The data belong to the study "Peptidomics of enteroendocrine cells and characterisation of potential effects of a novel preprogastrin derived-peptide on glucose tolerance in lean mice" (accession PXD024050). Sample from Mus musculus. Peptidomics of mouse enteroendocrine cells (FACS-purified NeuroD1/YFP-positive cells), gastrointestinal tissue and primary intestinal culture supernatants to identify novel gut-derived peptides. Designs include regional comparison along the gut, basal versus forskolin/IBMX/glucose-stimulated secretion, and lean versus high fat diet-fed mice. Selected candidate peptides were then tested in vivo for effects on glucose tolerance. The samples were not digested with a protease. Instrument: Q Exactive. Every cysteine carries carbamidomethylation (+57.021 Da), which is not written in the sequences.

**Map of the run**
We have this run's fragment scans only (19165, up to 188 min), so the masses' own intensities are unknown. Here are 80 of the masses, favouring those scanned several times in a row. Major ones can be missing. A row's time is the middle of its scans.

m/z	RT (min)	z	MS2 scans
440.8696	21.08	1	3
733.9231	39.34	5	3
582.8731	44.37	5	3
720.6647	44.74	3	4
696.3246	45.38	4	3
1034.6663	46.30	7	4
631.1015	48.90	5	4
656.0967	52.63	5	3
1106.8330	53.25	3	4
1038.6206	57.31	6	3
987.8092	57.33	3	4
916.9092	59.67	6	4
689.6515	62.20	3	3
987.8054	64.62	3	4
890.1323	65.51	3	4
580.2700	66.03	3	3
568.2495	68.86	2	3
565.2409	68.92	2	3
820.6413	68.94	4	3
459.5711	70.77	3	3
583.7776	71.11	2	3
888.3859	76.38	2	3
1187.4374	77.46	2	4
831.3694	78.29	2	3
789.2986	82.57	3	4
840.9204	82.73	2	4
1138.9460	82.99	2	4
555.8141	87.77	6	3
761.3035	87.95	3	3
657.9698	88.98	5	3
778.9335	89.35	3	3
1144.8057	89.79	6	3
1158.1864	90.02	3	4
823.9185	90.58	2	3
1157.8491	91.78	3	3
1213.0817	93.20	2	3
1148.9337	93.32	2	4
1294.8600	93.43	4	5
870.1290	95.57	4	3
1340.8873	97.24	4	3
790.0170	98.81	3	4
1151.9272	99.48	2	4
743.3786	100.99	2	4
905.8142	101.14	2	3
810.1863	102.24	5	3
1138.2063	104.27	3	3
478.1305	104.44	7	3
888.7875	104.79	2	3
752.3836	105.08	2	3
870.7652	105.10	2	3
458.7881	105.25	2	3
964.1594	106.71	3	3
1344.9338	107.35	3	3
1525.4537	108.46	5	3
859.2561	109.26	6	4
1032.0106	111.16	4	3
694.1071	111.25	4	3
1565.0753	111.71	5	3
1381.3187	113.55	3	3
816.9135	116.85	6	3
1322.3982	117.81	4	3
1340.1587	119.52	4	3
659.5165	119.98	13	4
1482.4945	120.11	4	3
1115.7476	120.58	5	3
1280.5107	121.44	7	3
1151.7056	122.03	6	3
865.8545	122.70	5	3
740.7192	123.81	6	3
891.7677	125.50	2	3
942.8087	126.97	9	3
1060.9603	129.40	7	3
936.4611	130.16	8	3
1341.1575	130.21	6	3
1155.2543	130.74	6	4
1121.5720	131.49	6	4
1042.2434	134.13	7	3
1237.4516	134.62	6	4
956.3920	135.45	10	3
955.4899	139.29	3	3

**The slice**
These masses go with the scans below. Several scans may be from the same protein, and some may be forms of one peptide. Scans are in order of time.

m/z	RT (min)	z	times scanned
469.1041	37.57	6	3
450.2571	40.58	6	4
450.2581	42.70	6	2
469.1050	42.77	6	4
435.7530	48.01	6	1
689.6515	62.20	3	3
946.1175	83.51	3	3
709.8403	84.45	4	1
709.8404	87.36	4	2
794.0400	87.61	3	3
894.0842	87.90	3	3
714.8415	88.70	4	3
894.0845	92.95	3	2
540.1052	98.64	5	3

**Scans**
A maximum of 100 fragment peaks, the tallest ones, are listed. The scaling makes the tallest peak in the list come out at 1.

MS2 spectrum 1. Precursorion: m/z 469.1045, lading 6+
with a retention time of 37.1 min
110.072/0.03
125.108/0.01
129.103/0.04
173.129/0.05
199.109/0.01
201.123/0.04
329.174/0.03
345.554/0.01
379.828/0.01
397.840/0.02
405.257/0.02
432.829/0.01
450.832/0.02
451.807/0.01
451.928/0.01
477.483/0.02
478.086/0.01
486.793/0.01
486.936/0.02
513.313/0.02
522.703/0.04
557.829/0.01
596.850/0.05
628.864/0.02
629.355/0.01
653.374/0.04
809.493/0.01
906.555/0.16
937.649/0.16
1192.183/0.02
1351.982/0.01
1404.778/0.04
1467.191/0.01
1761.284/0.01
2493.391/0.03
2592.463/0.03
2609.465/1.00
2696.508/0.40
Explained peaks: 513.313 = y4, 809.493 = y7, 405.257 = y7²⁺, 906.555 = y8, 345.554 = y9³⁺, 1192.183 = y20²⁺, 2609.465 = y22, 2696.508 = y23, 201.123 = b2, 2592.463 = y22-NH3, 173.129 = a2, 110.072 = immonium H
Likeliest peptide: LSPEHQKAQQRKESKKPPAKLQPR, 90%

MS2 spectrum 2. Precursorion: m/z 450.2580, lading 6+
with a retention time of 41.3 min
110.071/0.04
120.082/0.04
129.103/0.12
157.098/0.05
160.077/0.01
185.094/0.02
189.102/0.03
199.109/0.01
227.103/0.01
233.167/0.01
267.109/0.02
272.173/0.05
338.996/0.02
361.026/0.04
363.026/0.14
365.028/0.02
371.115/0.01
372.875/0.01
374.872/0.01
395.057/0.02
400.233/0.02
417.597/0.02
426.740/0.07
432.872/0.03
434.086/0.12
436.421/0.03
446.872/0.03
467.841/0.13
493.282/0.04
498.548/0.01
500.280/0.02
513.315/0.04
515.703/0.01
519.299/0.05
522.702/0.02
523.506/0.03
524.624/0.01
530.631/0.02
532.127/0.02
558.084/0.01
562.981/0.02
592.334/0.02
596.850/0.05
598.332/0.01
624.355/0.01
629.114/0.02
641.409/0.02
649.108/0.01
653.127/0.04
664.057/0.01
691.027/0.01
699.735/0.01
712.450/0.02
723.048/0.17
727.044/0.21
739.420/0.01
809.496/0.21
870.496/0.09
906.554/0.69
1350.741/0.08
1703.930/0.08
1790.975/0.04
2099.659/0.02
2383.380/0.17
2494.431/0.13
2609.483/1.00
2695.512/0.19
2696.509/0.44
Against scan 1, the neutral mass is about 113.08 Da lighter. Shared peaks include that scan's y4, y7, y8 and y22.
Explained peaks: 272.173 = y2, 400.233 = y3, 513.315 = y4, 641.409 = y5, 712.450 = y6, 809.496 = y7, 906.554 = y8, 664.057 = y17³⁺, 2383.380 = y20, 2609.483 = y22, 870.496 = y22³⁺, 185.094 = b2, 1790.975 = b15, 2494.431 = y21-H2O, 157.098 = a2, 2696.509 = prec, 199.109 = PE-CO internal, 227.103 = PE internal, 267.109 = EH internal, 110.071 = immonium H
Likeliest peptide: SPEHQKAQQRKESKKPPAKLQPR, 99%

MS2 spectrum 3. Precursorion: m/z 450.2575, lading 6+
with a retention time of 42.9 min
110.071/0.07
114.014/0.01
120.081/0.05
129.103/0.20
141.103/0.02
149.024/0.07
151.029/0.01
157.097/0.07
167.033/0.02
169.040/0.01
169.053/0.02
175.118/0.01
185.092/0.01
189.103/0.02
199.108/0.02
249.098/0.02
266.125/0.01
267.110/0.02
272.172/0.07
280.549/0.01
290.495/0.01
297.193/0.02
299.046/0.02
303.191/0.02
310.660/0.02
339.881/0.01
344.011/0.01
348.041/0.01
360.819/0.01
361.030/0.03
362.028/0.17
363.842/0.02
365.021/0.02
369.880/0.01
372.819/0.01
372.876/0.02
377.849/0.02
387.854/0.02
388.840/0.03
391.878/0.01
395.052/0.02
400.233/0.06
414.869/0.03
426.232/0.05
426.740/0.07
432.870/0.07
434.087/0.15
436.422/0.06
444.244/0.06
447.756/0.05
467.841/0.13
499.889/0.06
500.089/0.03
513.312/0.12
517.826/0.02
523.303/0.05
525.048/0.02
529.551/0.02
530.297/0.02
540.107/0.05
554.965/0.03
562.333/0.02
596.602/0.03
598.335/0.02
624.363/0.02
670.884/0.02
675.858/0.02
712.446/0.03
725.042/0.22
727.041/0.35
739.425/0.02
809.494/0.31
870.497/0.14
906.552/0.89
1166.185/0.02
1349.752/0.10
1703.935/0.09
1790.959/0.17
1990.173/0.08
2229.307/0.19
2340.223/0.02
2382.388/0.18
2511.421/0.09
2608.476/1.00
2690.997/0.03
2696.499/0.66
The same precursor as scan 2, but 2 min later. Recurring here: scan 2's b15, y2, y3, y4, y6, y7, y8 and y22³⁺.
Explained peaks: 175.118 = y1, 272.172 = y2, 400.233 = y3, 513.312 = y4, 712.446 = y6, 809.494 = y7, 906.552 = y8, 517.826 = y9²⁺, 1990.173 = y17, 870.497 = y22³⁺, 185.092 = b2, 554.965 = b14³⁺, 1790.959 = b15, 2229.307 = y19-NH3, 157.097 = a2, 540.107 = prec⁵⁺, 2696.499 = prec, 297.193 = PAK internal, 110.071 = immonium H
Likeliest peptide: SPEHQKAQQRKESKKPPAKLQPR, 99%

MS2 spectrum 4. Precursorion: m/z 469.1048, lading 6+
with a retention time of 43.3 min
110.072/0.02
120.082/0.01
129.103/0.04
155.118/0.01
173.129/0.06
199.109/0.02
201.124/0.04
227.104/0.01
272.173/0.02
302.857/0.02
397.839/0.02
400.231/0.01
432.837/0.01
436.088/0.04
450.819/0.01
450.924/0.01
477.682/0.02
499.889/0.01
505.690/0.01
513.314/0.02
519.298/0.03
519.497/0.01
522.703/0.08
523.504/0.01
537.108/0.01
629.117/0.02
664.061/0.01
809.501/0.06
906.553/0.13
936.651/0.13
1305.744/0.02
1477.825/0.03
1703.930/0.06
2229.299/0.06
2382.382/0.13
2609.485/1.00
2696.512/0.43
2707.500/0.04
Same precursor as scan 1, but 6 min later. The peaks in common include scan 1's b2, y4, y7, y8, y22 and y23.
Explained peaks: 272.173 = y2, 400.231 = y3, 513.314 = y4, 809.501 = y7, 906.553 = y8, 302.857 = y8³⁺, 664.061 = y17³⁺, 2609.485 = y22, 2696.512 = y23, 201.124 = b2, 2229.299 = y19-NH3, 173.129 = a2, 199.109 = PE-CO internal, 227.104 = PE internal, 110.072 = immonium H
Likeliest peptide: LSPEHQKAQQRKESKKPPAKLQPR, 90%

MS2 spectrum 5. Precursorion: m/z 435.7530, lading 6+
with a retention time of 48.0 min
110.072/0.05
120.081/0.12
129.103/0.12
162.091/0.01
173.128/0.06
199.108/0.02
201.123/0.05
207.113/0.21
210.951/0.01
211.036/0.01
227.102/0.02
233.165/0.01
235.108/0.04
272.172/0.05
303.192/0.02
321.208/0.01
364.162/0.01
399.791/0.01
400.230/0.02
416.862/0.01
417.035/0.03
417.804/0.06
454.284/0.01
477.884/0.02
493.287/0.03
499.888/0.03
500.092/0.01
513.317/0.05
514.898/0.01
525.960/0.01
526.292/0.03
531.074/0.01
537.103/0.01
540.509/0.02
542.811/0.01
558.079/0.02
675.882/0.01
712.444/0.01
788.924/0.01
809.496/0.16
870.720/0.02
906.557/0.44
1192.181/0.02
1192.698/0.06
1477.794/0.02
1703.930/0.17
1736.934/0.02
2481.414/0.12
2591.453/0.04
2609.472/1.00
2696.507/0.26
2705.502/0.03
Compared with scan 3, the neutral mass is about 87.03 Da lighter. Shared peaks include that scan's y2, y3, y4, y6, y7 and y8. Shifted by that mass: that scan's b15 to 1703.930 (b14 here).
Explained peaks: 272.172 = y2, 400.230 = y3, 513.317 = y4, 321.208 = y5²⁺, 712.444 = y6, 809.496 = y7, 906.557 = y8, 1192.181 = y20²⁺, 227.102 = b2, 364.162 = b3, 1703.930 = b14, 199.108 = a2, 2609.472 = prec, 110.072 = immonium H
Likeliest peptide: PEHQKAQQRKESKKPPAKLQPR, 90%

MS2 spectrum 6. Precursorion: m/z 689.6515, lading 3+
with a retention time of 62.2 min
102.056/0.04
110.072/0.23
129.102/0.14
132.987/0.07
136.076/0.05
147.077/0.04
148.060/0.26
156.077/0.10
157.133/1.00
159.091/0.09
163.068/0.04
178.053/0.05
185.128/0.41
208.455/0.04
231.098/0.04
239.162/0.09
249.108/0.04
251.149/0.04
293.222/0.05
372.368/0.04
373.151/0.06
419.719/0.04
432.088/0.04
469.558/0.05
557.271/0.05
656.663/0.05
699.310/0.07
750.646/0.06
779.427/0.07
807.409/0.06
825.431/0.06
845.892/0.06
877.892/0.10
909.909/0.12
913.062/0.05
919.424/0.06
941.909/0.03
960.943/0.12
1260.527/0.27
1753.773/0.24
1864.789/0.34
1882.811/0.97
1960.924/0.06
Explained peaks: 148.060 = y1, 249.108 = y2, 1260.527 = y11, 1753.773 = y15, 1882.811 = y16, 941.909 = y16²⁺, 185.128 = b2, 557.271 = b5, 807.409 = b7, 231.098 = y2-H2O, 1864.789 = y16-H2O, 157.133 = a2, 251.149 = LH internal, 373.151 = EGW internal, 102.056 = immonium E, 110.072 = immonium H, 159.091 = immonium W
Likeliest peptide: ALEGWLHPEDRGQAEETE, 90%

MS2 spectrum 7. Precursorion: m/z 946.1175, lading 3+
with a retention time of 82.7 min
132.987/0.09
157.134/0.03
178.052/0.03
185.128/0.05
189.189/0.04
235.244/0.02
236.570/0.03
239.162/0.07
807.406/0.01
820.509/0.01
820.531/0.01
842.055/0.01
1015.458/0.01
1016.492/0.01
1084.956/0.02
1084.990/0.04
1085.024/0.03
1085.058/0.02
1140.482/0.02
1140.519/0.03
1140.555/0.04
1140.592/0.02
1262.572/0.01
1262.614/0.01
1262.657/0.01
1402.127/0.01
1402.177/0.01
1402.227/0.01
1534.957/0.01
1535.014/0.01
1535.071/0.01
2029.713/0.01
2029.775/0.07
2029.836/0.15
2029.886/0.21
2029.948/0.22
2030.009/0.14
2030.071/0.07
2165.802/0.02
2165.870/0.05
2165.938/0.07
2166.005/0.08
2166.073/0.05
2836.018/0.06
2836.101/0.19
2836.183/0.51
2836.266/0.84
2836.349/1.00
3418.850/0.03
Compared with scan 6, the neutral mass is about 769.40 Da heavier. The peaks in common include that scan's b2 and b7. Shifted by that mass: scan 6's y11 to 2029.948 (y17 here).
Explained peaks: 2029.948 = y17, 1015.458 = y17²⁺, 1140.555 = y19²⁺, 185.128 = b2, 807.406 = b7, 157.134 = a2, 2836.349 = prec
Likeliest peptide: ALEGWLHPEDRGQAEETEEELEIR, 60%

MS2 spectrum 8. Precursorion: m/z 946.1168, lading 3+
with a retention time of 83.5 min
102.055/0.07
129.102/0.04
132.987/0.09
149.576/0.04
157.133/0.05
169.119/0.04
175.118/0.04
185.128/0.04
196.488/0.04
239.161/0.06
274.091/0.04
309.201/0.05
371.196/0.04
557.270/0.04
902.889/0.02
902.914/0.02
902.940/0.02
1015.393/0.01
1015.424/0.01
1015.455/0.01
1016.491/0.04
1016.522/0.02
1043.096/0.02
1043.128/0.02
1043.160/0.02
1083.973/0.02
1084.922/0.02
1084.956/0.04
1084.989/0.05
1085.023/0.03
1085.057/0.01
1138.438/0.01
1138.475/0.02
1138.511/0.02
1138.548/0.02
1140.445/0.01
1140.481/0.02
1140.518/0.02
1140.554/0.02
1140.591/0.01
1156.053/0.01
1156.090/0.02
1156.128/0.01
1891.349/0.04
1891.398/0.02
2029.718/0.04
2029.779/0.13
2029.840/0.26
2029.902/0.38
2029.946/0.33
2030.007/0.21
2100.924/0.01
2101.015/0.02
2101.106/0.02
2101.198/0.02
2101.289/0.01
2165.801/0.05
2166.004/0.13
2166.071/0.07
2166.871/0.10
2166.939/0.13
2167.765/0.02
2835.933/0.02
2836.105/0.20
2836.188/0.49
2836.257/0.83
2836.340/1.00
Against scan 6, this peptide measures about 769.40 Da heavier. Shared peaks include that scan's b2 and b5. Shifted by that mass: scan 6's y11 to 2029.946 (y17 here).
Explained peaks: 175.118 = y1, 2029.946 = y17, 1015.455 = y17²⁺, 1140.554 = y19²⁺, 185.128 = b2, 371.196 = b4, 557.270 = b5, 157.133 = a2, 2836.340 = prec, 102.055 = immonium E
Likeliest peptide: ALEGWLHPEDRGQAEETEEELEIR, 60%

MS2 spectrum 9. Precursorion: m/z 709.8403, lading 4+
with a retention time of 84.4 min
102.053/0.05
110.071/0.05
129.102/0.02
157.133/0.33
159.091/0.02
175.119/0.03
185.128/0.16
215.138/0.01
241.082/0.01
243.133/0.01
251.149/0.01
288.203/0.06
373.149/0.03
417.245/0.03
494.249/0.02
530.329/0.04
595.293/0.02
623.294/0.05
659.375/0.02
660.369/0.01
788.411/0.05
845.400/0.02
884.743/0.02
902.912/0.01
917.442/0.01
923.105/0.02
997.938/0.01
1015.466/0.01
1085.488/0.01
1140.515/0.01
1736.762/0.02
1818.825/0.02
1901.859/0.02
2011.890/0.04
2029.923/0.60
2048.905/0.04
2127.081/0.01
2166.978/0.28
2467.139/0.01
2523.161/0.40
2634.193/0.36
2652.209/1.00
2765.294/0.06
Compared with scan 6, this peptide measures about 769.40 Da heavier. Recurring here: scan 6's b2. Moved by the same mass: scan 6's y11 to 2029.923 (y17 here), y15 to 2523.161 (y21 here), y16 to 2652.209 (y22 here).
Explained peaks: 175.119 = y1, 288.203 = y2, 417.245 = y3, 530.329 = y4, 659.375 = y5, 788.411 = y6, 2029.923 = y17, 1015.466 = y17²⁺, 2166.978 = y18, 2523.161 = y21, 2652.209 = y22, 884.743 = y22³⁺, 2765.294 = y23, 185.128 = b2, 845.400 = b15²⁺, 1818.825 = b16, 2048.905 = b18, 2634.193 = y22-H2O, 1901.859 = b17-H2O, 157.133 = a2, 215.138 = LE-CO internal, 243.133 = LE internal, 251.149 = LH internal, 373.149 = EGW internal, 494.249 = GWLH internal, 102.053 = immonium E, 110.071 = immonium H, 159.091 = immonium W
Likeliest peptide: ALEGWLHPEDRGQAEETEEELEIR, 99%

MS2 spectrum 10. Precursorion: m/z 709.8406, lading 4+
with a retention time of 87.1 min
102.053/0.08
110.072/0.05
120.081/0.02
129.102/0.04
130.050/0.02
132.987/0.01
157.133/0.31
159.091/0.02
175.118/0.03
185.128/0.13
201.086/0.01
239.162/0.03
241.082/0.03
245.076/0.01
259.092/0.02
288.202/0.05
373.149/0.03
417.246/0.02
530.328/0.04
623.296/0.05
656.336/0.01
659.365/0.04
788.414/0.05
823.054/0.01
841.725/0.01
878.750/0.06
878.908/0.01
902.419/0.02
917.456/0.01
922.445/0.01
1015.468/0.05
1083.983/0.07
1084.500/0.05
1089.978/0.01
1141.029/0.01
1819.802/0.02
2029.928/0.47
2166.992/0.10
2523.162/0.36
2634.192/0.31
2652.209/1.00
The same precursor as scan 9, but 3 min later. Recurring here: scan 9's y4, y5, y6, y17, y17²⁺, y18, y21 and y22.
Explained peaks: 175.118 = y1, 288.202 = y2, 417.246 = y3, 530.328 = y4, 659.365 = y5, 788.414 = y6, 917.456 = y7, 902.419 = y15²⁺, 2029.928 = y17, 1015.468 = y17²⁺, 2166.992 = y18, 2523.162 = y21, 841.725 = y21³⁺, 2652.209 = y22, 922.445 = y23³⁺, 185.128 = b2, 2634.192 = y22-H2O, 157.133 = a2, 201.086 = AE internal, 241.082 = EE-H2O internal, 245.076 = ED internal, 259.092 = EE internal, 373.149 = EGW internal, 110.072 = immonium H, 159.091 = immonium W
Likeliest peptide: ALEGWLHPEDRGQAEETEEELEIR, 99%

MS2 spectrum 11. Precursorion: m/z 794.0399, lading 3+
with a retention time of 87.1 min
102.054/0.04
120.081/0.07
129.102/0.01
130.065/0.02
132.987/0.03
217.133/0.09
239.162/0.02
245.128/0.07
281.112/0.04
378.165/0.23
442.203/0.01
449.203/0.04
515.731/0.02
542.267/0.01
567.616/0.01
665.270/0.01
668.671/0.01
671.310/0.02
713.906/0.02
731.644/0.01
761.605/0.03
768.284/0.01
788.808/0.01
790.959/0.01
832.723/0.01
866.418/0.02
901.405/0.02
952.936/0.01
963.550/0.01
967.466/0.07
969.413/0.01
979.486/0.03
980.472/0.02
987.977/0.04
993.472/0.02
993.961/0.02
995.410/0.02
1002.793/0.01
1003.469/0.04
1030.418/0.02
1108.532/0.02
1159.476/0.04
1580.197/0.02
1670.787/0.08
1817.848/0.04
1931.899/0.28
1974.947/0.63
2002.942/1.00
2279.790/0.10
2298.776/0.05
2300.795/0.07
Explained peaks: 281.112 = y2, 378.165 = y3, 449.203 = y4, 866.418 = y7, 979.486 = y8, 1108.532 = y9, 542.267 = b5, 671.310 = b6, 901.405 = b8, 515.731 = b9²⁺, 1159.476 = b10, 1670.787 = b14, 1817.848 = b15, 1931.899 = b16, 2002.942 = b17, 442.203 = b8-H2O²⁺, 993.472 = b17-NH3²⁺, 1974.947 = a17, 217.133 = PF-CO internal, 245.128 = PF internal, 102.054 = immonium E, 120.081 = immonium F
Likeliest peptide: RGQAEETEEELEIRFNAPFD, 99%

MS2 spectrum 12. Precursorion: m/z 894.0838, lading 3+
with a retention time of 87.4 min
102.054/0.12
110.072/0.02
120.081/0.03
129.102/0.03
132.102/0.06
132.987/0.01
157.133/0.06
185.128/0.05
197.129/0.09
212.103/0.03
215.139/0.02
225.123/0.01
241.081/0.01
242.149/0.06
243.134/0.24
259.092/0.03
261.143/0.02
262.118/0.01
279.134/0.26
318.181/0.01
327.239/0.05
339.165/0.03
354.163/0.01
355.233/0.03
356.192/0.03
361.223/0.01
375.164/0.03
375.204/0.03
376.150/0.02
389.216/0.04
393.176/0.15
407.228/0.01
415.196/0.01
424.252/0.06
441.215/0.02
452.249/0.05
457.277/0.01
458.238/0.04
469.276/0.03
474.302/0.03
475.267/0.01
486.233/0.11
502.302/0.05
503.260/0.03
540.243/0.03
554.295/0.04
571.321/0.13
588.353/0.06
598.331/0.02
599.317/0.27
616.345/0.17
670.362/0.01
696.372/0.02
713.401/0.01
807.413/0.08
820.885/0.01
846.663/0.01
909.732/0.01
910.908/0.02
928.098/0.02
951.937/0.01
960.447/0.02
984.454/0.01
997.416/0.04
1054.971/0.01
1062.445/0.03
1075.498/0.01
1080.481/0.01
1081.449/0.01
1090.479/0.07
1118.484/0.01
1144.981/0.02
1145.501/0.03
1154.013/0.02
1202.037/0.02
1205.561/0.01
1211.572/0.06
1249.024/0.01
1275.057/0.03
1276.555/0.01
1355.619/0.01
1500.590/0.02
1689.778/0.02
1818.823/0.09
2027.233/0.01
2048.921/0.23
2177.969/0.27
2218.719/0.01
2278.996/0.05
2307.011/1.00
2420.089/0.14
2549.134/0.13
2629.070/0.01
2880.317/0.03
Compared with scan 9, this peptide measures about 156.10 Da lighter. The peaks in common include that scan's b2, b16 and b18. Moved by the same mass: scan 9's y2 to 132.102 (y1 here), y3 to 261.143 (y2 here).
Explained peaks: 132.102 = y1, 261.143 = y2, 185.128 = b2, 670.362 = b6, 807.413 = b7, 1689.778 = b15, 1818.823 = b16, 960.447 = b17²⁺, 2048.921 = b18, 2177.969 = b19, 2307.011 = b20, 1154.013 = b20²⁺, 2420.089 = b21, 2549.134 = b22, 1275.057 = b22²⁺, 243.134 = y2-H2O, 951.937 = b17-NH3²⁺, 1080.481 = b19-H2O²⁺, 1145.501 = b20-NH3²⁺, 1202.037 = b21-NH3²⁺, 157.133 = a2, 241.081 = EE-H2O internal, 259.092 = EE internal, 486.233 = LEGW internal, 102.054 = immonium E, 110.072 = immonium H
Likeliest peptide: ALEGWLHPEDRGQAEETEEELEI, 98%

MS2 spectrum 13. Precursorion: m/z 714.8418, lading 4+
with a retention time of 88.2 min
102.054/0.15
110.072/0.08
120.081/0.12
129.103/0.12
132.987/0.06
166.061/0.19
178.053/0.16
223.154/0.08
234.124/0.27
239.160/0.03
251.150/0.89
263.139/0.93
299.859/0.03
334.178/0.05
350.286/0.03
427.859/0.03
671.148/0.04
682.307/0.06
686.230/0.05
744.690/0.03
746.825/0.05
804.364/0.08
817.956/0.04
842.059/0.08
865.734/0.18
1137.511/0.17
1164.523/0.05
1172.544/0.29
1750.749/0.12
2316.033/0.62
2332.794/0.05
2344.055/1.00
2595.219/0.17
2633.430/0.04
Explained peaks: 263.139 = y2, 334.178 = y3, 251.150 = b2, 682.307 = b12²⁺, 746.825 = b13²⁺, 1750.749 = b15, 223.154 = a2, 102.054 = immonium E, 110.072 = immonium H, 120.081 = immonium F
Likeliest peptide: LHPEDRGQAEETEEELEIRFNAPF, 90%

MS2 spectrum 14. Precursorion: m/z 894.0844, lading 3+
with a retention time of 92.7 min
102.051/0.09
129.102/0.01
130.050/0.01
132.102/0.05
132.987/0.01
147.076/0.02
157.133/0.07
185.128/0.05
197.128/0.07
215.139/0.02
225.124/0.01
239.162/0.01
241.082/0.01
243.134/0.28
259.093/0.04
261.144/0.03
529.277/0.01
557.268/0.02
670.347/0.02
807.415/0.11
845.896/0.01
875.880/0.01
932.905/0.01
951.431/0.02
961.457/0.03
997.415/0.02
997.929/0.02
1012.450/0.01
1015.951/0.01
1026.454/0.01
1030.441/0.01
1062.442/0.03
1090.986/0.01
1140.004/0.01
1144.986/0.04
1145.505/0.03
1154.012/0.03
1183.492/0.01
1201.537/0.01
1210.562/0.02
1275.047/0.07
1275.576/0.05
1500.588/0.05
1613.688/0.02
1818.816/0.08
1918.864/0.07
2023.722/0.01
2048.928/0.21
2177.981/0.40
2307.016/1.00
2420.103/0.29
The same precursor as scan 12, but 5 min later. Recurring here: scan 12's b7, b18, b19, b20, b20²⁺, b21, y1 and y2.
Explained peaks: 132.102 = y1, 261.144 = y2, 185.128 = b2, 557.268 = b5, 670.347 = b6, 807.415 = b7, 2048.928 = b18, 2177.981 = b19, 2307.016 = b20, 1154.012 = b20²⁺, 2420.103 = b21, 1210.562 = b21²⁺, 243.134 = y2-H2O, 951.431 = b17-H2O²⁺, 1015.951 = b18-H2O²⁺, 1145.505 = b20-NH3²⁺, 1201.537 = b21-H2O²⁺, 157.133 = a2, 529.277 = a5, 241.082 = EE-H2O internal, 259.093 = EE internal
Likeliest peptide: ALEGWLHPEDRGQAEETEEELEI, 90%

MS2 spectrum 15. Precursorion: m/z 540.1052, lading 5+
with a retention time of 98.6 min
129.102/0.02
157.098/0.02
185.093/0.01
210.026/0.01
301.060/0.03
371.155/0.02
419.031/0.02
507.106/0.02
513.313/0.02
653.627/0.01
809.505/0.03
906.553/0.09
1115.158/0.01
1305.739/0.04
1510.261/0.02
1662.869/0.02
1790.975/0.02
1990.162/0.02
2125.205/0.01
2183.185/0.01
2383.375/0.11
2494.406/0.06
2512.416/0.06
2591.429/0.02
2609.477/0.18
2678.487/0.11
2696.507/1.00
Same neutral mass as scan 3, in a different charge state, but 56 min later. Recurring here: scan 3's b2, b15, y4, y7, y8 and y17.
Explained peaks: 513.313 = y4, 809.505 = y7, 906.553 = y8, 1990.162 = y17, 2383.375 = y20, 2512.416 = y21, 2609.477 = y22, 185.093 = b2, 1662.869 = b14, 1790.975 = b15, 1115.158 = y19-NH3²⁺, 2494.406 = y21-H2O, 2591.429 = y22-H2O, 157.098 = a2, 2696.507 = prec
Likeliest peptide: SPEHQKAQQRKESKKPPAKLQPR, 90%

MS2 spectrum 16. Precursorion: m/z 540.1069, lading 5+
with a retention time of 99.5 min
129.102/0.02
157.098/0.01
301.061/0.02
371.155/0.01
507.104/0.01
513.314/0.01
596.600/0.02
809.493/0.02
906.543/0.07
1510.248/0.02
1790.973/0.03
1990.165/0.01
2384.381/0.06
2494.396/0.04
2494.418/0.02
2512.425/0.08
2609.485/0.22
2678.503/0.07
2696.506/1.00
The same neutral mass as scan 3, at another charge, but 57 min later. Shared peaks include scan 3's b15, y4, y7, y8 and y17.
Explained peaks: 513.314 = y4, 809.493 = y7, 906.543 = y8, 1990.165 = y17, 2512.425 = y21, 2609.485 = y22, 1790.973 = b15, 2494.418 = y21-H2O, 157.098 = a2, 2696.506 = prec
Likeliest peptide: SPEHQKAQQRKESKKPPAKLQPR, 90%

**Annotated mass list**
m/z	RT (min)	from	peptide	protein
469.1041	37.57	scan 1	LSPEHQKAQQRKESKKPPAKLQPR	Ghrl
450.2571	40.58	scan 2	SPEHQKAQQRKESKKPPAKLQPR	Ghrl
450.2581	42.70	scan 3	SPEHQKAQQRKESKKPPAKLQPR	Ghrl
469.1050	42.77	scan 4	LSPEHQKAQQRKESKKPPAKLQPR	Ghrl
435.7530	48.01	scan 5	PEHQKAQQRKESKKPPAKLQPR	Ghrl
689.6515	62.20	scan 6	ALEGWLHPEDRGQAEETE	Ghrl
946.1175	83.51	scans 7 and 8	ALEGWLHPEDRGQAEETEEELEIR (uncertain)	Ghrl, if the peptide is right
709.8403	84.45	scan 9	ALEGWLHPEDRGQAEETEEELEIR	Ghrl
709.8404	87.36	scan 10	ALEGWLHPEDRGQAEETEEELEIR	Ghrl
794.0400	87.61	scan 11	RGQAEETEEELEIRFNAPFD	Ghrl
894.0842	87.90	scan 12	ALEGWLHPEDRGQAEETEEELEI	Ghrl
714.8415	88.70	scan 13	LHPEDRGQAEETEEELEIRFNAPF	Ghrl
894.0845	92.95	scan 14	ALEGWLHPEDRGQAEETEEELEI	Ghrl
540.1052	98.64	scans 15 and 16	SPEHQKAQQRKESKKPPAKLQPR	Ghrl

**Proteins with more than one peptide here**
- Scans 1, 2, 3, 4, 5, 6, 9, 10, 11, 12, 13, 14, 15 and 16: 8 peptides of Appetite-regulating hormone (Ghrl, Q9EQX0). These scans cover residues 28-81 of its 117 residues. Scans 7 and 8 may belong here too.